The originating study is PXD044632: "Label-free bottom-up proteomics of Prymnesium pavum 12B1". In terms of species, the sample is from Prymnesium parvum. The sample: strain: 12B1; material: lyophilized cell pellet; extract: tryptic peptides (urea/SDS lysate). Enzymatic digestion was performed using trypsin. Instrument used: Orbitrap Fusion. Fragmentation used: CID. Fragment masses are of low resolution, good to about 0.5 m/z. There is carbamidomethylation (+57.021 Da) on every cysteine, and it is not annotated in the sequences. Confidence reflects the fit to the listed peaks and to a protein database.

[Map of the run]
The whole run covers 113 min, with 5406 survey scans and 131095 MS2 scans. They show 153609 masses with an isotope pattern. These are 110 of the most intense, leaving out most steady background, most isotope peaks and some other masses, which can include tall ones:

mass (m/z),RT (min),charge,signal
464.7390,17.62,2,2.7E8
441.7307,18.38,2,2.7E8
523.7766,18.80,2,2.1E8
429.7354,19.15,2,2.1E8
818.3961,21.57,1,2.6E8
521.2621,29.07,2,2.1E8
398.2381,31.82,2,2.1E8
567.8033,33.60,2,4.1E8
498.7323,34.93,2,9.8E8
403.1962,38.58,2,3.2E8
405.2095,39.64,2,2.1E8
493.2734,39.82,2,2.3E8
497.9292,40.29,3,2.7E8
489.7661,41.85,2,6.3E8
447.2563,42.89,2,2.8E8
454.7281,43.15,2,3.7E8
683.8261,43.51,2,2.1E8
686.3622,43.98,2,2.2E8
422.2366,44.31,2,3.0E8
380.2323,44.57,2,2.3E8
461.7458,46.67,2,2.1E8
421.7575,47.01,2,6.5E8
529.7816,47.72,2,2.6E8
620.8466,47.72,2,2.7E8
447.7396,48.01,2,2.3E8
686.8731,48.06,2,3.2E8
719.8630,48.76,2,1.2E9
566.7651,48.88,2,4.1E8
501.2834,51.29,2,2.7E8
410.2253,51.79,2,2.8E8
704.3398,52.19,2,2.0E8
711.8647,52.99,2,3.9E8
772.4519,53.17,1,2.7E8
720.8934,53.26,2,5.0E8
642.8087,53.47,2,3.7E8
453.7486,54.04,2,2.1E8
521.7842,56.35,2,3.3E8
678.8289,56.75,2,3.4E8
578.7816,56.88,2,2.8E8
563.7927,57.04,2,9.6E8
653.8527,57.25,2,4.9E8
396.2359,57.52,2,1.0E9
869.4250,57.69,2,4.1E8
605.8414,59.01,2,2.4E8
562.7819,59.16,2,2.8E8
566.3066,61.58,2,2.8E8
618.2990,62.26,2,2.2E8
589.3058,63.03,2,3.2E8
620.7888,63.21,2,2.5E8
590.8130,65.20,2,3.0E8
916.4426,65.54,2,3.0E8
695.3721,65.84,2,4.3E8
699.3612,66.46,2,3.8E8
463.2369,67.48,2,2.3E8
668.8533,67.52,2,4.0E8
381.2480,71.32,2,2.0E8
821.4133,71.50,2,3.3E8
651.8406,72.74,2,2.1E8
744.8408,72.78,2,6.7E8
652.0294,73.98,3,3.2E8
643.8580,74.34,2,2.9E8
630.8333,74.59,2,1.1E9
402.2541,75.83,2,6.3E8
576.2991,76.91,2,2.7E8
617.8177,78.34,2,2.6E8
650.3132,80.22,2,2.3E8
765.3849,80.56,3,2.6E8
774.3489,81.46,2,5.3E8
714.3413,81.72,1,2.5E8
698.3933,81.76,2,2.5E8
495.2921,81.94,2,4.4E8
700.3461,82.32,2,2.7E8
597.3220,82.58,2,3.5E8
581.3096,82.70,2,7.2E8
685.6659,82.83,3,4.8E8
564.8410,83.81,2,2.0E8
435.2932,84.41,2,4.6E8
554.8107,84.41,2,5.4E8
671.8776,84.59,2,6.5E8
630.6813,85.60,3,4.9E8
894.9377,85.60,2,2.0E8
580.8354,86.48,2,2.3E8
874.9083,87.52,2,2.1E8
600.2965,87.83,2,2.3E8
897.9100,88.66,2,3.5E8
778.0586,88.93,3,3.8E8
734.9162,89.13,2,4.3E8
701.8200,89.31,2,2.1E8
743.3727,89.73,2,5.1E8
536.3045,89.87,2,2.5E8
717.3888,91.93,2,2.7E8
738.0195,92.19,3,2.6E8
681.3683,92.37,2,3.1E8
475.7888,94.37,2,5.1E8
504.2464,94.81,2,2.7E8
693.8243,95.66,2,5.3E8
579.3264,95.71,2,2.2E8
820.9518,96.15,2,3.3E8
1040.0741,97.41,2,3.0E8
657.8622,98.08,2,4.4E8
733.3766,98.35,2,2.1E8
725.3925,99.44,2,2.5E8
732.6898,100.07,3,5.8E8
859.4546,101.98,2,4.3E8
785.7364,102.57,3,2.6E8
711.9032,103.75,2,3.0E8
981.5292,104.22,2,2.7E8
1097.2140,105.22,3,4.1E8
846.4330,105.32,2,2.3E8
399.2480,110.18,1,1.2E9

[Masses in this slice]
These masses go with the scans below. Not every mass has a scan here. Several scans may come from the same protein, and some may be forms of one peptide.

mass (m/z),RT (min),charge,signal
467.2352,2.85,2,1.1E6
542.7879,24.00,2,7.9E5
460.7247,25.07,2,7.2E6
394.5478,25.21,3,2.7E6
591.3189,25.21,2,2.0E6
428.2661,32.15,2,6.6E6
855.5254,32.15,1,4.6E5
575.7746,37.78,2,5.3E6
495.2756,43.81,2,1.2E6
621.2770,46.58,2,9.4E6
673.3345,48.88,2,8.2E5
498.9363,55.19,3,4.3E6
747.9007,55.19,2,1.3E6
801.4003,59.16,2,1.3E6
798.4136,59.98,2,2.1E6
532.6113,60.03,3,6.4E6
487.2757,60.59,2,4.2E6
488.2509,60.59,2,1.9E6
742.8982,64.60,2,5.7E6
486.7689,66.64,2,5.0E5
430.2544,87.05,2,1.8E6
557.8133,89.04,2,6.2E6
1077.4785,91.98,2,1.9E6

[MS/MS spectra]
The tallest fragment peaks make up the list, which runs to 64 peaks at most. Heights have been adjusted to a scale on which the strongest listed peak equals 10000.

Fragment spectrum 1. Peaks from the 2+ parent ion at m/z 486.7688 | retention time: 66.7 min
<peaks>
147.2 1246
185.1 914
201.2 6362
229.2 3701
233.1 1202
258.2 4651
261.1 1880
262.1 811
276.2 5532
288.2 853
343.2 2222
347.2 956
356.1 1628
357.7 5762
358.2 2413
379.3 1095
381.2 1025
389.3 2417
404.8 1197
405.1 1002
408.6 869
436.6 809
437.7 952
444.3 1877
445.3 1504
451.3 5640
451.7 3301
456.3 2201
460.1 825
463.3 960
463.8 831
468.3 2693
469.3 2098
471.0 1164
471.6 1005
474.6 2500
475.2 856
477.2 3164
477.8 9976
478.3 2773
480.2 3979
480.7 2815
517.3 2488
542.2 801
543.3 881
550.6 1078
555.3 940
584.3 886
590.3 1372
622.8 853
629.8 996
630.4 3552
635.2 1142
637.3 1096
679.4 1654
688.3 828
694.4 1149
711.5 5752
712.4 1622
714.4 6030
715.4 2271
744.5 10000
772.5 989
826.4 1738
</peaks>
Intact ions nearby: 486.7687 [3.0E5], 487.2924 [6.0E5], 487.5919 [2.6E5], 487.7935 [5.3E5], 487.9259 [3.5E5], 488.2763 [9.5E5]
Likeliest peptide: DLNLQLEK
Confidence in the match: 99%
Protein: Coiled-coil domain-containing protein 39 (AB1Y20_001990, A0AB34J9Q3)
Assignments: 147.2 y1; 201.2 a2; 229.2 b2; 276.2 y2; 343.2 b3; 389.3 y3; 456.3 b4; 477.8 parent-18(2+); 517.3 y4; 584.3 b5; 630.4 y5; 679.4 b6-18; 744.5 y6; 826.4 b7

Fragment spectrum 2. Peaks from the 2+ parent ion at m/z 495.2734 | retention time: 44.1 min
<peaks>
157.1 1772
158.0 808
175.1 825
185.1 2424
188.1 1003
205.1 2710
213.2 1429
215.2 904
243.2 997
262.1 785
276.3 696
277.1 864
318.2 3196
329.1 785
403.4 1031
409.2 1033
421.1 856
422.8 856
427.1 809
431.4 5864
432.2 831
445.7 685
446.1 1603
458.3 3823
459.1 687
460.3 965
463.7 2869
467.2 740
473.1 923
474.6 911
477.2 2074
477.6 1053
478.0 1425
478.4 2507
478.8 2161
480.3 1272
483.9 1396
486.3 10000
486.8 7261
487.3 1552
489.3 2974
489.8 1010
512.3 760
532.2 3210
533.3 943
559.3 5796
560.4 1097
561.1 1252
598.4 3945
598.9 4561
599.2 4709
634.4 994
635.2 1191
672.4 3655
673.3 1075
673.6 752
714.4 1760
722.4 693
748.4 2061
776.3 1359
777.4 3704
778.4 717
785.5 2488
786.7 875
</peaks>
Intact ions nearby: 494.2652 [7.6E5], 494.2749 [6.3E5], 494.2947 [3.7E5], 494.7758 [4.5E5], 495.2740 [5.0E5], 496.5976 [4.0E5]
Likeliest peptide: GM[Oxidation]ILTPVSR
Confidence in the match: 99%
Protein: ACT domain-containing protein (AB1Y20_003357, A0AB34JAN3)
Assignments: 157.1 y1-18; 175.1 y1; 205.1 b2; 262.1 y2; 318.2 b3; 458.3 y4; 459.1 y4+i; 467.2 y8(2+); 486.3 parent-18(2+); 532.2 b5; 533.3 b5+i; 559.3 y5; 560.4 y5+i; 672.4 y6; 673.3 y6+i; 785.5 y7; 786.7 y7+i

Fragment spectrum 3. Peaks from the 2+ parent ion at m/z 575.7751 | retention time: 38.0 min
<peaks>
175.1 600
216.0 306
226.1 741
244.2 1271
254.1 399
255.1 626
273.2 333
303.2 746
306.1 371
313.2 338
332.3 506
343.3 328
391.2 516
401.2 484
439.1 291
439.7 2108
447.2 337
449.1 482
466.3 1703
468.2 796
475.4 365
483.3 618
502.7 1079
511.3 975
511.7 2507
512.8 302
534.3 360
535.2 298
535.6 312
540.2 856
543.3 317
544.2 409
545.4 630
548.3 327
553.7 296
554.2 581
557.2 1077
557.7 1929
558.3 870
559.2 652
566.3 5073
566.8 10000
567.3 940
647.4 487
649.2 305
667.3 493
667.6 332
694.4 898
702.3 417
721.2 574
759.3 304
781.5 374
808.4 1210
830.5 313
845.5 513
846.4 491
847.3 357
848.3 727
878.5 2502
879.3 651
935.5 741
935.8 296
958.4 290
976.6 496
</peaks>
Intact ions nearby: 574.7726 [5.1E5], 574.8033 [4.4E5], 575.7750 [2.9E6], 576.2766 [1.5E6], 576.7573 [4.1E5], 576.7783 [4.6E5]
Likeliest peptide: AGSGPSDLYQR
Confidence in the match: 99%
Protein: ACT domain-containing protein (AB1Y20_003357, A0AB34JAN3)
Assignments: 175.1 y1; 216.0 b3; 255.1 b4-18; 273.2 b4; 303.2 y2; 391.2 y6(2+); 439.1 b6-18; 439.7 y7(2+); 466.3 y3; 468.2 y8(2+); 502.7 y9-18(2+); 511.7 y9(2+); 540.2 y10(2+); 554.2 b7-18; 566.8 parent-18(2+); 667.3 b8-18; 694.4 y5; 781.5 y6; 848.3 b9; 878.5 y7; 879.3 y7+i; 935.5 y8; 958.4 b10-18

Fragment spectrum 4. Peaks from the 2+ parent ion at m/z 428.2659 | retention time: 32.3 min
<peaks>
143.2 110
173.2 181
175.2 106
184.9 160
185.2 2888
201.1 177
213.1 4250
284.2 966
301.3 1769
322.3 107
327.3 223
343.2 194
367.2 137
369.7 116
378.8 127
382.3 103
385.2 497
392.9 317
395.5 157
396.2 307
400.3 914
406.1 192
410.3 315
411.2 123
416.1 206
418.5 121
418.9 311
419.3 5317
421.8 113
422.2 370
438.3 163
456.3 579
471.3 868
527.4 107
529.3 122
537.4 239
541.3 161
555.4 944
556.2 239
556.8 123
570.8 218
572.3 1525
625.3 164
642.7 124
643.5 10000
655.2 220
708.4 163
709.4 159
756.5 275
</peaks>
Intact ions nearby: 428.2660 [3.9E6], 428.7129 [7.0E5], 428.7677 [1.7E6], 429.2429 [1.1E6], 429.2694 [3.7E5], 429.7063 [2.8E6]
Likeliest peptide: VLATAVPGK
Confidence in the match: 99%
Protein: ACT domain-containing protein (AB1Y20_003357, A0AB34JAN3)
Assignments: 185.2 a2; 213.1 b2; 284.2 b3; 301.3 y3; 385.2 b4; 400.3 y4; 419.3 parent-18(2+); 456.3 b5; 471.3 y5; 537.4 b6-18; 555.4 b6; 556.2 b6+i; 572.3 y6; 643.5 y7; 756.5 y8

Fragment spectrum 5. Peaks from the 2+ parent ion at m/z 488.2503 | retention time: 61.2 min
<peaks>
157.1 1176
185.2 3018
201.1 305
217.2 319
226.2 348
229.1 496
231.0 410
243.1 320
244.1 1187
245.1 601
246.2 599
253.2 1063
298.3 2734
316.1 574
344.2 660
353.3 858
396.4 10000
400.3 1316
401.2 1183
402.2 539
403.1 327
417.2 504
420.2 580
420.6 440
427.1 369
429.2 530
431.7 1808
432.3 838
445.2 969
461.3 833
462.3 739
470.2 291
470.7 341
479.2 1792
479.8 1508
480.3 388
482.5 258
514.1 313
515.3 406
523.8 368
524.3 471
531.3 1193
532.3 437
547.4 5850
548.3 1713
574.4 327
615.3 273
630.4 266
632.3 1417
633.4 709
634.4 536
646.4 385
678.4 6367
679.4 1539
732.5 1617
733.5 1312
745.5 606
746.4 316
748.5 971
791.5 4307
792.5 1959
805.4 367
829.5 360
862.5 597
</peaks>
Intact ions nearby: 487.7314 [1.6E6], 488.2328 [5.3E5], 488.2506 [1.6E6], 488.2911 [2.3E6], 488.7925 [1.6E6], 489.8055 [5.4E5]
Likeliest peptide: DDLTGLDVK
Confidence in the match: 85%
Also possible: anything else (15%)
Protein: ACT domain-containing protein (AB1Y20_003357, A0AB34JAN3)
Assignments: 231.0 b2; 316.1 a3; 427.1 b4-18; 445.2 b4; 479.2 parent-18(2+); 531.3 y5; 532.3 y5+i; 632.3 y6; 633.4 y6+i; 745.5 y7; 746.4 y7+i; 829.5 b8

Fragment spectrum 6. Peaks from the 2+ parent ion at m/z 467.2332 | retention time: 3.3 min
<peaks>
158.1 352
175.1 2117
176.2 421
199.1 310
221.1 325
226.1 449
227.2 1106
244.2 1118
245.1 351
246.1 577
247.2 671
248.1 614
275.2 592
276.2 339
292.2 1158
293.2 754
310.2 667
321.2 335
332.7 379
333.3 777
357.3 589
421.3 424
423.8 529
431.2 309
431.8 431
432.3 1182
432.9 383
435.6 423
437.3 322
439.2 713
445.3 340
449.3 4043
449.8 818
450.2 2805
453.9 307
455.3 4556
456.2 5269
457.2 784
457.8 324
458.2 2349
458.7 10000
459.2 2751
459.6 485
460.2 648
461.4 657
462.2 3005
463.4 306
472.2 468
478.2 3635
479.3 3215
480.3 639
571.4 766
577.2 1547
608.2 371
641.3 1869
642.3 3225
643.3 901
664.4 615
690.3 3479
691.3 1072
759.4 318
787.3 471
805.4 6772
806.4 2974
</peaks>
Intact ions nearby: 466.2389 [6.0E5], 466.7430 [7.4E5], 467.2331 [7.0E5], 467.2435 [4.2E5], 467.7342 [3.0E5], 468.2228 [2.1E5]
Likeliest peptide: KDIDESAR
Confidence in the match: 99%
Protein: ACT domain-containing protein (AB1Y20_003357, A0AB34JAN3)
Assignments: 158.1 y1-17; 175.1 y1; 226.1 b2-18; 227.2 b2-17; 244.2 b2; 246.1 y2; 333.3 y3; 357.3 b3; 458.7 parent-18(2+); 459.2 parent-17(2+); 462.2 y4; 472.2 b4; 577.2 y5; 690.3 y6; 691.3 y6+i; 759.4 b7; 787.3 y7-18; 805.4 y7; 806.4 y7+i

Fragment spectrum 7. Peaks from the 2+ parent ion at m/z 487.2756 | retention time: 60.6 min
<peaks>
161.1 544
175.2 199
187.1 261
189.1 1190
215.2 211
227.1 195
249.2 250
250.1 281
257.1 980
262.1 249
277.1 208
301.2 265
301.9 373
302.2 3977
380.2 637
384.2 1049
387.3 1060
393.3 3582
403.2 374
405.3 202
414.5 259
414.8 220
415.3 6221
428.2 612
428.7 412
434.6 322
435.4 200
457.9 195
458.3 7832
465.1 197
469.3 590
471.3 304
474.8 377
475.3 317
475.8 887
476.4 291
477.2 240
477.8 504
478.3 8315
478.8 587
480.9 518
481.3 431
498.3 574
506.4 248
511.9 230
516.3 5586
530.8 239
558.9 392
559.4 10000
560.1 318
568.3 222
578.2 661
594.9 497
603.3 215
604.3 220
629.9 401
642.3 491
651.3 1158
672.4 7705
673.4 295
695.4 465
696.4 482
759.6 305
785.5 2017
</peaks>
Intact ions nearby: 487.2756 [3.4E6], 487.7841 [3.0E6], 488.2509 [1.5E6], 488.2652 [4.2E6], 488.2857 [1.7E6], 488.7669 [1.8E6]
Relative to scan 2, the neutral mass is about 16.00 Da lighter. The peaks in common include scan 2's y1, y2, y4, y5, y6 and y7. Shifted by that mass: that scan's b2 to 189.1, b3 to 302.2, b5 to 516.3.
Likeliest peptide: GMILTPVSR
Confidence in the match: 99%
Protein: ACT domain-containing protein (AB1Y20_003357, A0AB34JAN3)
Assignments: 161.1 a2; 175.2 y1; 189.1 b2; 262.1 y2; 302.2 b3; 384.2 y7-18(2+); 387.3 a4; 393.3 y7(2+); 415.3 b4; 458.3 y4; 478.3 parent-18(2+); 498.3 b5-18; 516.3 b5; 559.4 y5; 672.4 y6; 673.4 y6+i; 785.5 y7

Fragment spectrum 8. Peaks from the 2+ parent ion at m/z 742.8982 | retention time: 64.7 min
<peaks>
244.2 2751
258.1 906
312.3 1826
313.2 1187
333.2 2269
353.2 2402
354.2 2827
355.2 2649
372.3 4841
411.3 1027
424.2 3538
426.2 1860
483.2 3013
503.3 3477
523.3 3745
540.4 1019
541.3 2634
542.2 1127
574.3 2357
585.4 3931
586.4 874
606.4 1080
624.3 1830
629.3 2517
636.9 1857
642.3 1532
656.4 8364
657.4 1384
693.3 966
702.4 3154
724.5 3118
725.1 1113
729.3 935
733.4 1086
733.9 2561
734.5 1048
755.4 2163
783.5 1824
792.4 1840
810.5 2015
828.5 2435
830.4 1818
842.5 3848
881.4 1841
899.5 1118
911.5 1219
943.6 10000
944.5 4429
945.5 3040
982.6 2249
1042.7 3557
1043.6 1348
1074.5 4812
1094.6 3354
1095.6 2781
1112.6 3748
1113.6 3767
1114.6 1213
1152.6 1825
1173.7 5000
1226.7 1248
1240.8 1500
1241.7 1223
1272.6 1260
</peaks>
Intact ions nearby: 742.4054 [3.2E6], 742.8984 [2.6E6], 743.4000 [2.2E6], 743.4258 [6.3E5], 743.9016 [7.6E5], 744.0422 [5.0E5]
Likeliest peptide: VLVVEDQGAAGLGEK
Confidence in the match: 99%
Protein: ACT domain-containing protein (AB1Y20_003357, A0AB34JAN3)
Assignments: 258.1 y2-18; 312.3 b3; 333.2 y3; 411.3 b4; 503.3 y5; 540.4 b5; 574.3 y6; 636.9 y13(2+); 693.3 y14(2+); 702.4 y8; 733.9 parent-18(2+); 755.4 a7; 783.5 b7; 830.4 y9; 911.5 b9; 945.5 y10; 982.6 b10; 1074.5 y11; 1152.6 b12; 1173.7 y12; 1272.6 y13

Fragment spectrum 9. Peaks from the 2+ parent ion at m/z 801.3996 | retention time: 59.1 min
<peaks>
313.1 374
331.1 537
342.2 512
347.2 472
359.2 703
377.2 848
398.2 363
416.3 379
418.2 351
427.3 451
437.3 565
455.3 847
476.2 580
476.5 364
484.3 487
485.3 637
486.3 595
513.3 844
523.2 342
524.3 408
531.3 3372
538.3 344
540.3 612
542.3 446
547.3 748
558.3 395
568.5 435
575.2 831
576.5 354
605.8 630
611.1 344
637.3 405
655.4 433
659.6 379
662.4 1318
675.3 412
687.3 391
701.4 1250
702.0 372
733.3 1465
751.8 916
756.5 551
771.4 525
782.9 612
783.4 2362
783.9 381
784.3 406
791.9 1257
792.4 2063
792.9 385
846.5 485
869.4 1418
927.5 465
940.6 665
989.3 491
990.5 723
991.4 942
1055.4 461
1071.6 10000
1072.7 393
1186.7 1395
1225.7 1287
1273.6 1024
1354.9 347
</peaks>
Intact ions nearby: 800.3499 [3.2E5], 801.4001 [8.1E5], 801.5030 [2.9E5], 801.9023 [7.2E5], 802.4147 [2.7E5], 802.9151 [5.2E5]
Likeliest peptide: LSQSDPQLADAVETK
Confidence in the match: 99%
Protein: Coiled-coil domain-containing protein 39 (AB1Y20_001990, A0AB34J9Q3)
Assignments: 359.2 y3-18; 377.2 y3; 398.2 b4-18; 416.3 b4; 476.2 y4; 513.3 b5-18; 531.3 b5; 547.3 y5; 637.3 y12(2+); 662.4 y6; 701.4 y13(2+); 733.3 y7; 756.5 b7; 792.4 parent-18(2+); 846.5 y8; 869.4 b8; 940.6 b9; 1055.4 b10; 1071.6 y10; 1072.7 y10+i; 1186.7 y11; 1225.7 b12; 1273.6 y12; 1354.9 b13

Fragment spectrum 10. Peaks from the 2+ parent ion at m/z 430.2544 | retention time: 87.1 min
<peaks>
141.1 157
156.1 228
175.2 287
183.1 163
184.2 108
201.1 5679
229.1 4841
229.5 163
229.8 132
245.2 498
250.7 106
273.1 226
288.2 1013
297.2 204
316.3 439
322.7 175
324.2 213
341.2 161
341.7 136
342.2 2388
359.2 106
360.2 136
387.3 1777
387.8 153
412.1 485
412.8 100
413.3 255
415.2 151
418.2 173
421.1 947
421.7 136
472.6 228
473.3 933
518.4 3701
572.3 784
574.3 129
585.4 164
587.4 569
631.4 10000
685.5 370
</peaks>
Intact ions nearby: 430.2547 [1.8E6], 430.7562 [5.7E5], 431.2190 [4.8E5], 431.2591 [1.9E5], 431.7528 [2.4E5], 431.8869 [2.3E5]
Likeliest peptide: DILMVIR
Confidence in the match: 95%
Protein: ACT domain-containing protein (AB1Y20_003357, A0AB34JAN3)
Assignments: 175.2 y1; 201.1 a2; 229.1 b2; 288.2 y2; 316.3 y5(2+); 324.2 b3-18; 342.2 b3; 387.3 y3; 421.1 parent-18(2+); 473.3 b4; 518.4 y4; 572.3 b5; 631.4 y5; 685.5 b6

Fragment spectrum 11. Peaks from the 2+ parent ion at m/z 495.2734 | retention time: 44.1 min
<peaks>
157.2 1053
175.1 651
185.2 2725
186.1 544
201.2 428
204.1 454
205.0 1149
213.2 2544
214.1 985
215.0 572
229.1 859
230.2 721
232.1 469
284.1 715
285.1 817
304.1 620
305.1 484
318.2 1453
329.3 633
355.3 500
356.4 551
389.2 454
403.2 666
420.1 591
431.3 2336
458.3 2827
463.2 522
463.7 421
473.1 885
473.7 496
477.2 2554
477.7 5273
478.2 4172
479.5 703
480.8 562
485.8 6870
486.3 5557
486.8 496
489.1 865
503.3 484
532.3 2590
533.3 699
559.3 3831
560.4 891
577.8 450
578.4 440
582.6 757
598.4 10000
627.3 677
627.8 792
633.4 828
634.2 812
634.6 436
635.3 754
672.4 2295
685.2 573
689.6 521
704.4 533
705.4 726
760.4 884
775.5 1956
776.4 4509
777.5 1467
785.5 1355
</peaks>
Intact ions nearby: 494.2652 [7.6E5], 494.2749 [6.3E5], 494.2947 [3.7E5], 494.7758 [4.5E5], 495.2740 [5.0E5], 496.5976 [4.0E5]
Same precursor as scan 2 and at about the same time. The peaks in common include scan 2's b2, b3, b5, y1, y4, y5, y6 and y7.
Likeliest peptide: GM[Oxidation]ILTPVSR
Confidence in the match: 98%
Protein: ACT domain-containing protein (AB1Y20_003357, A0AB34JAN3)
Assignments: 157.2 y1-18; 175.1 y1; 205.0 b2; 318.2 b3; 431.3 b4; 458.3 y4; 486.3 parent-18(2+); 532.3 b5; 533.3 b5+i; 559.3 y5; 560.4 y5+i; 672.4 y6; 785.5 y7

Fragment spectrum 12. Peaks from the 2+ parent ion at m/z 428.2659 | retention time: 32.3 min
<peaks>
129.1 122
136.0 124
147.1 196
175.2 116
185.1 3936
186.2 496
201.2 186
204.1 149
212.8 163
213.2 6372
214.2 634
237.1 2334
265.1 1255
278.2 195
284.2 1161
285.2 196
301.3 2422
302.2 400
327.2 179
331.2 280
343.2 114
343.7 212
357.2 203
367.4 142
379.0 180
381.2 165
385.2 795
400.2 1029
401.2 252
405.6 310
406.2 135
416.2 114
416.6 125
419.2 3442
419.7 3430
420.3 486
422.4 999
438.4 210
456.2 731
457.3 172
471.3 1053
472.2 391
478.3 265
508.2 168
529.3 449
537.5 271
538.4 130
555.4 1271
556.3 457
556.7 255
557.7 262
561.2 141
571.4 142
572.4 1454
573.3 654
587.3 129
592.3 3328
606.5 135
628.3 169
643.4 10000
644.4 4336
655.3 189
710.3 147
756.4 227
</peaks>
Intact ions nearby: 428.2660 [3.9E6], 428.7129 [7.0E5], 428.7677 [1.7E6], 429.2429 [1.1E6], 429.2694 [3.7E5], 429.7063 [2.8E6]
Same precursor as scan 4 and at about the same time. The peaks in common include that scan's b5, b6, y3, y4, y5, y6, y7 and y8.
Likeliest peptide: VLATAVPGK
Confidence in the match: 99%
Protein: ACT domain-containing protein (AB1Y20_003357, A0AB34JAN3)
Assignments: 185.1 a2; 213.2 b2; 284.2 b3; 301.3 y3; 357.2 a4; 385.2 b4; 400.2 y4; 401.2 y4+i; 419.2 parent-18(2+); 438.4 b5-18; 456.2 b5; 457.3 b5+i; 471.3 y5; 472.2 y5+i; 537.5 b6-18; 538.4 b6-18+i; 555.4 b6; 556.3 b6+i; 572.4 y6; 573.3 y6+i; 643.4 y7; 644.4 y7+i; 756.4 y8

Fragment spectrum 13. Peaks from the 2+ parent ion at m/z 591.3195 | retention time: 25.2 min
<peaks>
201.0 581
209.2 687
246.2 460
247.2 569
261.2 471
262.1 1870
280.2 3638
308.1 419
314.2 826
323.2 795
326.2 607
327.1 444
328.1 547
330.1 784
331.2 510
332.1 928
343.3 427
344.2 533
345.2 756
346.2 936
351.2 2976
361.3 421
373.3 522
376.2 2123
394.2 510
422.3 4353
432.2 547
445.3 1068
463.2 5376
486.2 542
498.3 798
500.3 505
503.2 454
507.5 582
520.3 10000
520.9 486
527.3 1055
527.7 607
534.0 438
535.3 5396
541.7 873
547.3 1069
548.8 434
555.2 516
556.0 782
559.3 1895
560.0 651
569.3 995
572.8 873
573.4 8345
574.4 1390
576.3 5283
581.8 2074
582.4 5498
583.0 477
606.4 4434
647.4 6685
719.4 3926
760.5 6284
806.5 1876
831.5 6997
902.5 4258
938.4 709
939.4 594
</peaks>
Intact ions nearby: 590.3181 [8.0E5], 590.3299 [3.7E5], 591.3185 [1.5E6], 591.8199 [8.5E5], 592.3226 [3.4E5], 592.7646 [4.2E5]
Likeliest peptide: AAHAALALSNSR
Confidence in the match: 99%
Protein: ACT domain-containing protein (AB1Y20_003357, A0AB34JAN3)
Assignments: 262.1 y2 or b3-18; 280.2 b3; 323.2 a4; 351.2 b4; 376.2 y3; 394.2 a5; 422.3 b5; 445.3 y4-18; 463.2 y4; 520.3 y10(2+); 535.3 b6; 556.0 y11(2+); 559.3 y5-17; 576.3 y5; 582.4 parent-18(2+); 606.4 b7; 647.4 y6; 719.4 b8; 760.5 y7; 806.5 b9; 831.5 y8; 902.5 y9

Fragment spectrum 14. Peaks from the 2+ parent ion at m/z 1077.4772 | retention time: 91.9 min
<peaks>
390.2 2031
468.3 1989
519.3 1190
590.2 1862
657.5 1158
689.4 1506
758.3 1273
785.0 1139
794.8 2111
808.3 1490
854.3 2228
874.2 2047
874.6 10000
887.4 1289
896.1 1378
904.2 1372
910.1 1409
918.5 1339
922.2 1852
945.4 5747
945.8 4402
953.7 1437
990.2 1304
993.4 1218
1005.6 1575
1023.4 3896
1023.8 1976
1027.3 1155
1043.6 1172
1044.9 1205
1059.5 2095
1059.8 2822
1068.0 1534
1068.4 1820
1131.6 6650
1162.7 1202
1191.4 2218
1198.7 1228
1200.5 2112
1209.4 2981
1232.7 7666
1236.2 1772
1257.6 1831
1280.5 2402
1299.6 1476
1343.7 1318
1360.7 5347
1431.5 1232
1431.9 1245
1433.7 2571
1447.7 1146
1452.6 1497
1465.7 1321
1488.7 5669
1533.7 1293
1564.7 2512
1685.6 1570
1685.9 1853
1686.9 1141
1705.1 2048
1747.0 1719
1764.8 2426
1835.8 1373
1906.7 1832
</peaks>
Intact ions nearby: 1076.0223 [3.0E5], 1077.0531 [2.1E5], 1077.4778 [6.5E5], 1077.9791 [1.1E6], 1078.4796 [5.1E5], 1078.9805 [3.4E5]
Likeliest peptide: ACSMSEGAQTWAGQVAEAATK
Confidence in the match: 99%
Protein: ACT domain-containing protein (AB1Y20_003357, A0AB34JAN3)
Assignments: 390.2 y4; 519.3 y5; 590.2 y6; 689.4 y7; 874.6 y9; 918.5 y18(2+); 945.4 y10; 1023.4 b10; 1068.4 parent-18(2+); 1131.6 y11; 1191.4 b11-18; 1209.4 b11; 1232.7 y12; 1280.5 b12; 1343.7 y13-17; 1360.7 y13; 1431.9 y14; 1447.7 b14-18; 1465.7 b14; 1488.7 y15; 1564.7 b15; 1764.8 b17; 1835.8 b18 or y18

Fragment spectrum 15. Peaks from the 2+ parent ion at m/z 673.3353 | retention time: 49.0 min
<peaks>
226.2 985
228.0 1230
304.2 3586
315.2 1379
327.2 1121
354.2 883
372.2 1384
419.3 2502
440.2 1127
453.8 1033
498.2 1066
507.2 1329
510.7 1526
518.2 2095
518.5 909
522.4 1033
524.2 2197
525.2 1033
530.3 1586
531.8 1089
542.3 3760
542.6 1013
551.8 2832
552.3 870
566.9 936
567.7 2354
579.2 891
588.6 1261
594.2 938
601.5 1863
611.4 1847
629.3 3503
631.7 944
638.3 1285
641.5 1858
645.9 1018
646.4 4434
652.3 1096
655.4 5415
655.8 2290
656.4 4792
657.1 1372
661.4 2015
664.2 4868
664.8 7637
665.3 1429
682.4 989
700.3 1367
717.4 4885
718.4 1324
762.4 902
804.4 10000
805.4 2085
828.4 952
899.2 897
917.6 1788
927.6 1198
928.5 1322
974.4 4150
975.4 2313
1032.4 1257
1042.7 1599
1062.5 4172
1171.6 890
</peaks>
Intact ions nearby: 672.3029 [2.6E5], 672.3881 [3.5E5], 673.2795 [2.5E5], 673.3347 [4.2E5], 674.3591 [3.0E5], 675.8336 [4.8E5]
Likeliest peptide: GSVQGLSAQVDER
Confidence in the match: 99%
Protein: Coiled-coil domain-containing protein 39 (AB1Y20_001990, A0AB34J9Q3)
Assignments: 226.2 b3-18; 304.2 y2; 354.2 b4-18; 372.2 b4; 419.3 y3; 518.2 y4; 524.2 b6-18; 525.2 b6-18+i; 542.3 b6; 551.8 y10(2+); 611.4 b7-18; 629.3 b7; 646.4 y5; 664.8 parent-18(2+); 682.4 b8-18; 700.3 b8; 717.4 y6; 718.4 y6+i; 804.4 y7; 805.4 y7+i; 828.4 b9; 917.6 y8; 927.6 b10; 974.4 y9; 975.4 y9+i; 1042.7 b11; 1171.6 b12

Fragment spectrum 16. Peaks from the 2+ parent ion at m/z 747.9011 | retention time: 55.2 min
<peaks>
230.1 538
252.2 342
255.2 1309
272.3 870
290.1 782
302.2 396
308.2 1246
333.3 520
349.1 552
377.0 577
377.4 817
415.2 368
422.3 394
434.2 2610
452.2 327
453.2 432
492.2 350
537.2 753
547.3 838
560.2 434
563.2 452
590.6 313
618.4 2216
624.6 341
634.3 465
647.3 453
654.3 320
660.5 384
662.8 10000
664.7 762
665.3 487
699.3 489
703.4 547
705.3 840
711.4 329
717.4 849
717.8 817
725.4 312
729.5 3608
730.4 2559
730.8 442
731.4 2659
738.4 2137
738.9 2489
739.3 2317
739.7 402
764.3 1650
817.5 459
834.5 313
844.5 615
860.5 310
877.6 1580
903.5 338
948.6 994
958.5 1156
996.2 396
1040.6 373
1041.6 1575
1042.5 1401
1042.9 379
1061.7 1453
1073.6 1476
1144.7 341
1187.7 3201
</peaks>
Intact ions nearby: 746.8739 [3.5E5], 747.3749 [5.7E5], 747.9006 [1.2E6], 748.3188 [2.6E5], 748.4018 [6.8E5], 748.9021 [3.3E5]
Likeliest peptide: AVHNDNIIAITSAR
Confidence in the match: 99%
Protein: ACT domain-containing protein (AB1Y20_003357, A0AB34JAN3)
Assignments: 290.1 b3-18; 308.2 b3; 333.3 y3; 422.3 b4; 434.2 y4; 537.2 b5; 547.3 y5; 618.4 y6; 634.3 b6-17; 662.8 y12(2+); 731.4 y7; 738.9 parent-18(2+); 764.3 b7; 844.5 y8; 860.5 b8-17; 877.6 b8; 948.6 b9; 958.5 y9; 1061.7 b10; 1073.6 y10; 1144.7 b11-18; 1187.7 y11

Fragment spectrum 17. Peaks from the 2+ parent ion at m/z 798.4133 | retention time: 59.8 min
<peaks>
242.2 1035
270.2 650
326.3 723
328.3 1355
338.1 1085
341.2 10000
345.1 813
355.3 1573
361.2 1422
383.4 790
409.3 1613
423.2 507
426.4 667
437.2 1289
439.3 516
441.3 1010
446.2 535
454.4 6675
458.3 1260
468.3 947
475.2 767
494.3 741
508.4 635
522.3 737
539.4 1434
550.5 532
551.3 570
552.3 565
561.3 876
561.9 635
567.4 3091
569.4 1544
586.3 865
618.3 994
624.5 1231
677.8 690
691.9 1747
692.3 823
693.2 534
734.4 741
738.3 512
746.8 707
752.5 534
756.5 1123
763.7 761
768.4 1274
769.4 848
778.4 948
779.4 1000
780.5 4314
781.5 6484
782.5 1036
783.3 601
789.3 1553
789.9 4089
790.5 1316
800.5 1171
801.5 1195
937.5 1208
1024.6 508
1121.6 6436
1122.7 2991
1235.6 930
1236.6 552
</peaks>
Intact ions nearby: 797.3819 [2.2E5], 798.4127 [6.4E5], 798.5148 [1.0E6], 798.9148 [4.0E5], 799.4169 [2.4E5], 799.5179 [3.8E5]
Likeliest peptide: NVFNPSHPGTVITGR
Confidence in the match: 99%
Protein: ACT domain-containing protein (AB1Y20_003357, A0AB34JAN3)
Assignments: 361.2 b3; 446.2 y4; 458.3 b4-17; 475.2 b4; 561.3 y11(2+); 618.3 y12(2+); 691.9 y13(2+); 768.4 a7; 778.4 b7-18; 779.4 b7-17; 789.9 parent-18(2+); 800.5 y8; 937.5 y9; 1024.6 y10; 1121.6 y11; 1122.7 y11+i; 1235.6 y12; 1236.6 y12+i

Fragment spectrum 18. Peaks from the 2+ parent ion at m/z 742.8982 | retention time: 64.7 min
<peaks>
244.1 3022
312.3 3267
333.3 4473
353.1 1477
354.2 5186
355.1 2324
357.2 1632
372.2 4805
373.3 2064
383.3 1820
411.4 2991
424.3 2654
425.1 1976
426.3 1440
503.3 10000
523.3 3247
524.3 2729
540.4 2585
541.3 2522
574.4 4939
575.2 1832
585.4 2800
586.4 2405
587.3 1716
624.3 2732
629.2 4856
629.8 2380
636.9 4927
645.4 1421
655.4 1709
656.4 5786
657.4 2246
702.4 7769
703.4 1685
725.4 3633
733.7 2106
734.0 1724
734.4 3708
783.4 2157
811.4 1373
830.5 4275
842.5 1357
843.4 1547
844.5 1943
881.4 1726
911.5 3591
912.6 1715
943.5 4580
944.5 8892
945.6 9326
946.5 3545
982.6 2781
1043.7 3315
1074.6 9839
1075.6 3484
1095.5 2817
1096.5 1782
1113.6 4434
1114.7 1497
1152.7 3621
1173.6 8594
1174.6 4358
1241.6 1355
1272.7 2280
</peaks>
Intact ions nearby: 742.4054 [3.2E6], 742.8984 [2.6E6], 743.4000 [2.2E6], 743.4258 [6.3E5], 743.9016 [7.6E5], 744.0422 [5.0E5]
Same precursor as scan 8 and at about the same time. Shared peaks include scan 8's y6, y8, y9, y10, y11, y12, y13 and y13(2+).
Likeliest peptide: VLVVEDQGAAGLGEK
Confidence in the match: 99%
Protein: ACT domain-containing protein (AB1Y20_003357, A0AB34JAN3)
Assignments: 312.3 b3; 333.3 y3; 383.3 a4; 411.4 b4; 503.3 y5; 540.4 b5; 574.4 y6; 575.2 y6+i; 636.9 y13(2+); 645.4 y7; 655.4 b6; 702.4 y8; 703.4 y8+i; 734.0 parent-18(2+); 783.4 b7; 830.5 y9; 911.5 b9; 912.6 b9+i; 945.6 y10; 946.5 y10+i; 982.6 b10; 1074.6 y11; 1075.6 y11+i; 1152.7 b12; 1173.6 y12; 1174.6 y12+i; 1272.7 y13

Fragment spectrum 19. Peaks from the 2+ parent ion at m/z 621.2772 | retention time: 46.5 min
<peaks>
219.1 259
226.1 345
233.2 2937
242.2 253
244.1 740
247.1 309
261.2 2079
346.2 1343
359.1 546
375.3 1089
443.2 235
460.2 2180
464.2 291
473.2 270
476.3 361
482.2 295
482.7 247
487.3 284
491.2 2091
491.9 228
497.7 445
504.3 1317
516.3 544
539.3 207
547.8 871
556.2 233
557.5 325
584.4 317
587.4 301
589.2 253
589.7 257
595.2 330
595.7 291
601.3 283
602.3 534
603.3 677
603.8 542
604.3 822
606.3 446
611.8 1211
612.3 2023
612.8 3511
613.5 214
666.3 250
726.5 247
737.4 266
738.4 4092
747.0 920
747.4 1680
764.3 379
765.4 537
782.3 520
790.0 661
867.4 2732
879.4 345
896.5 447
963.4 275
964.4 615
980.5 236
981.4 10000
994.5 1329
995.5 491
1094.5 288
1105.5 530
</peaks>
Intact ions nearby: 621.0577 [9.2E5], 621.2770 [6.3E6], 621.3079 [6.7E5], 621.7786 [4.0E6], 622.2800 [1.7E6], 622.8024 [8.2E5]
Likeliest peptide: FLNEDYNGNR
Confidence in the match: 99%
Protein: ACT domain-containing protein (AB1Y20_003357, A0AB34JAN3)
Assignments: 233.2 a2; 261.2 b2; 346.2 y3; 375.3 b3; 443.2 y4-17; 460.2 y4; 476.3 a4; 487.3 b4-17; 491.2 y8(2+); 504.3 b4; 547.8 y9(2+); 601.3 b5-18; 602.3 b5-17; 606.3 y5-17; 612.8 parent-18(2+); 738.4 y6; 764.3 b6-18; 765.4 b6-17; 782.3 b6; 867.4 y7; 879.4 b7-17; 896.5 b7; 963.4 y8-18; 964.4 y8-17; 981.4 y8; 1094.5 y9

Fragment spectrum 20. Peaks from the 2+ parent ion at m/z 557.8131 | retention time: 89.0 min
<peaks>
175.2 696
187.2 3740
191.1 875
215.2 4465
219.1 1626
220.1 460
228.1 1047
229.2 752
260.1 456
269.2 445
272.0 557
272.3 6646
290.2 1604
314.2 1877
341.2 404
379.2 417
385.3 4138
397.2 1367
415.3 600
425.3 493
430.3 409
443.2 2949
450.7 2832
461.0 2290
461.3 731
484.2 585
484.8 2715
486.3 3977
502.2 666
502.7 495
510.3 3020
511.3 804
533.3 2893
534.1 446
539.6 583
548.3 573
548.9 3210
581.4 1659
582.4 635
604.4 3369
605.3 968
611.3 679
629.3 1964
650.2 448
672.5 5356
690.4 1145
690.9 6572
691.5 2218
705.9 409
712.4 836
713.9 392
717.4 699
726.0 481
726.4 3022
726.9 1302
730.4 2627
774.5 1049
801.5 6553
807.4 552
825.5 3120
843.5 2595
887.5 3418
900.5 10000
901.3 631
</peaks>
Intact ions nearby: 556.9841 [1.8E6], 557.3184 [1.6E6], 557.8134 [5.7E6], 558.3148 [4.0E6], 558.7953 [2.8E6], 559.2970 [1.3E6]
Likeliest peptide: TLVEWTIPR
Confidence in the match: 99%
Protein: ACT domain-containing protein (AB1Y20_003357, A0AB34JAN3)
Assignments: 175.2 y1; 187.2 a2; 215.2 b2; 272.3 y2; 314.2 b3; 385.3 y3; 415.3 a4; 425.3 b4-18; 443.2 b4; 450.7 y7(2+); 486.3 y4; 548.9 parent-18(2+); 611.3 b5-18; 629.3 b5; 672.5 y5; 712.4 b6-18; 730.4 b6; 801.5 y6; 825.5 b7-18; 843.5 b7; 900.5 y7

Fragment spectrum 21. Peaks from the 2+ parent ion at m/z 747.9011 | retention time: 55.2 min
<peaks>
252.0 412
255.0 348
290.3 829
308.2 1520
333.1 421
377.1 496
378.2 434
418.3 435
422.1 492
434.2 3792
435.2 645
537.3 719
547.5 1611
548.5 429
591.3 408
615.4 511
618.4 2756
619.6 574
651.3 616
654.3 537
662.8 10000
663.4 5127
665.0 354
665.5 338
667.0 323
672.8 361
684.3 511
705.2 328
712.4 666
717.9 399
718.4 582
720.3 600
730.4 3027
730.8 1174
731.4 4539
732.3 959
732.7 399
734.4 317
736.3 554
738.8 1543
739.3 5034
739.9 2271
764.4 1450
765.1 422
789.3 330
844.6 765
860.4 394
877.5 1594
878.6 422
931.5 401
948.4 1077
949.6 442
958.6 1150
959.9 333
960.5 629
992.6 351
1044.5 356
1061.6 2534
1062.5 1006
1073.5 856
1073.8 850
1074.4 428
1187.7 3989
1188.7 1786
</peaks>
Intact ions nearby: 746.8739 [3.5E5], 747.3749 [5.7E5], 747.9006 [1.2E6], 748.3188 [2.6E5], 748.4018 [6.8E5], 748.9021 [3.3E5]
The same precursor as scan 16 and at about the same time. The peaks in common include scan 16's y5, y6, y7, y8, y9, y10, y11 and y12(2+).
Likeliest peptide: AVHNDNIIAITSAR
Confidence in the match: 99%
Protein: ACT domain-containing protein (AB1Y20_003357, A0AB34JAN3)
Assignments: 290.3 b3-18; 308.2 b3; 333.1 y3; 422.1 b4; 434.2 y4; 435.2 y4+i; 547.5 y5; 548.5 y5+i; 618.4 y6; 651.3 b6; 662.8 y12(2+); 712.4 y13(2+); 731.4 y7; 732.3 y7+i; 739.3 parent-18(2+); 764.4 b7; 844.6 y8; 860.4 b8-17; 877.5 b8; 878.6 b8+i; 931.5 b9-17; 948.4 b9; 949.6 b9+i; 958.6 y9; 1044.5 b10-17; 1061.6 b10; 1062.5 b10+i; 1073.5 y10; 1187.7 y11; 1188.7 y11+i

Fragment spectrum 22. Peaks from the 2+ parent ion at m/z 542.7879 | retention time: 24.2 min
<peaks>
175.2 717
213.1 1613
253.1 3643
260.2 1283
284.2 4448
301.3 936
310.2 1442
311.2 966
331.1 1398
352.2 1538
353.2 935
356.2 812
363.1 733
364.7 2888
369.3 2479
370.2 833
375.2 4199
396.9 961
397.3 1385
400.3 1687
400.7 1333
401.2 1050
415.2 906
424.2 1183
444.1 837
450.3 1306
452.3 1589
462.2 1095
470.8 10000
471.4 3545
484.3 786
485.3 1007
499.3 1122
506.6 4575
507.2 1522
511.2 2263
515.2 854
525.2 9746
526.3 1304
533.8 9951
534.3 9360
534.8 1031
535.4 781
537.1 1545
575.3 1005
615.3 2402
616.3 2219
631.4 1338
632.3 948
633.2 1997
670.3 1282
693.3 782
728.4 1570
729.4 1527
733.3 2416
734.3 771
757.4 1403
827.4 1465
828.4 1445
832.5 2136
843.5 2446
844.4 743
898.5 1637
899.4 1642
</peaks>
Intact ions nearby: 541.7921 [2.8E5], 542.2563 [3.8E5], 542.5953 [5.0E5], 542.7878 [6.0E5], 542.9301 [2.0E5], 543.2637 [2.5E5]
Likeliest peptide: no reliable match

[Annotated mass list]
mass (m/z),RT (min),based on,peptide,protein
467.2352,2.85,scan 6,KDIDESAR,ACT domain-containing protein (A0AB34JAN3)
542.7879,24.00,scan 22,unassigned,-
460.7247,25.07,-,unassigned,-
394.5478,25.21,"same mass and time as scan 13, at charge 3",AAHAALALSNSR,ACT domain-containing protein (A0AB34JAN3)
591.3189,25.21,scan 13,AAHAALALSNSR,ACT domain-containing protein (A0AB34JAN3)
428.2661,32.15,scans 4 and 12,VLATAVPGK,ACT domain-containing protein (A0AB34JAN3)
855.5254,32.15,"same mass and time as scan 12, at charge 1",VLATAVPGK,ACT domain-containing protein (A0AB34JAN3)
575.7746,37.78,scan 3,AGSGPSDLYQR,ACT domain-containing protein (A0AB34JAN3)
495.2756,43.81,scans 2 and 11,GM[Oxidation]ILTPVSR,ACT domain-containing protein (A0AB34JAN3)
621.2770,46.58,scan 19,FLNEDYNGNR,ACT domain-containing protein (A0AB34JAN3)
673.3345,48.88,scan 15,GSVQGLSAQVDER,Coiled-coil domain-containing protein 39 (A0AB34J9Q3)
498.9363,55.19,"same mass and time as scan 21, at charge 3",AVHNDNIIAITSAR,ACT domain-containing protein (A0AB34JAN3)
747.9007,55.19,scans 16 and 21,AVHNDNIIAITSAR,ACT domain-containing protein (A0AB34JAN3)
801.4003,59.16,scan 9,LSQSDPQLADAVETK,Coiled-coil domain-containing protein 39 (A0AB34J9Q3)
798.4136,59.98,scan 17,NVFNPSHPGTVITGR,ACT domain-containing protein (A0AB34JAN3)
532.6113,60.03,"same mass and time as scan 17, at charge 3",NVFNPSHPGTVITGR,ACT domain-containing protein (A0AB34JAN3)
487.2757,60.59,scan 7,GMILTPVSR,ACT domain-containing protein (A0AB34JAN3)
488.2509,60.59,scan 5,DDLTGLDVK,ACT domain-containing protein (A0AB34JAN3)
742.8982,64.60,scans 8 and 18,VLVVEDQGAAGLGEK,ACT domain-containing protein (A0AB34JAN3)
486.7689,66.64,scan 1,DLNLQLEK,Coiled-coil domain-containing protein 39 (A0AB34J9Q3)
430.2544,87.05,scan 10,DILMVIR,ACT domain-containing protein (A0AB34JAN3)
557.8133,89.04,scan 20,TLVEWTIPR,ACT domain-containing protein (A0AB34JAN3)
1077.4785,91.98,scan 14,ACSMSEGAQTWAGQVAEAATK,ACT domain-containing protein (A0AB34JAN3)

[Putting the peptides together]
- Scans 1, 9 and 15: 3 peptides of Coiled-coil domain-containing protein 39 (AB1Y20_001990, A0AB34J9Q3). These scans cover residues 188-195, 345-357 and 865-879 of its 904 residues.
- Scans 2, 3, 4, 5, 6, 7, 8, 10, 11, 12, 13, 14, 16, 17, 18, 19, 20 and 21: 13 peptides of ACT domain-containing protein (AB1Y20_003357, A0AB34JAN3). These scans cover residues 122-129, 164-170, 217-231, 371-406, 571-582, 608-616, 673-682, 714-724, 807-815, 884-892, 916-929 and 961-969 of its 971 residues.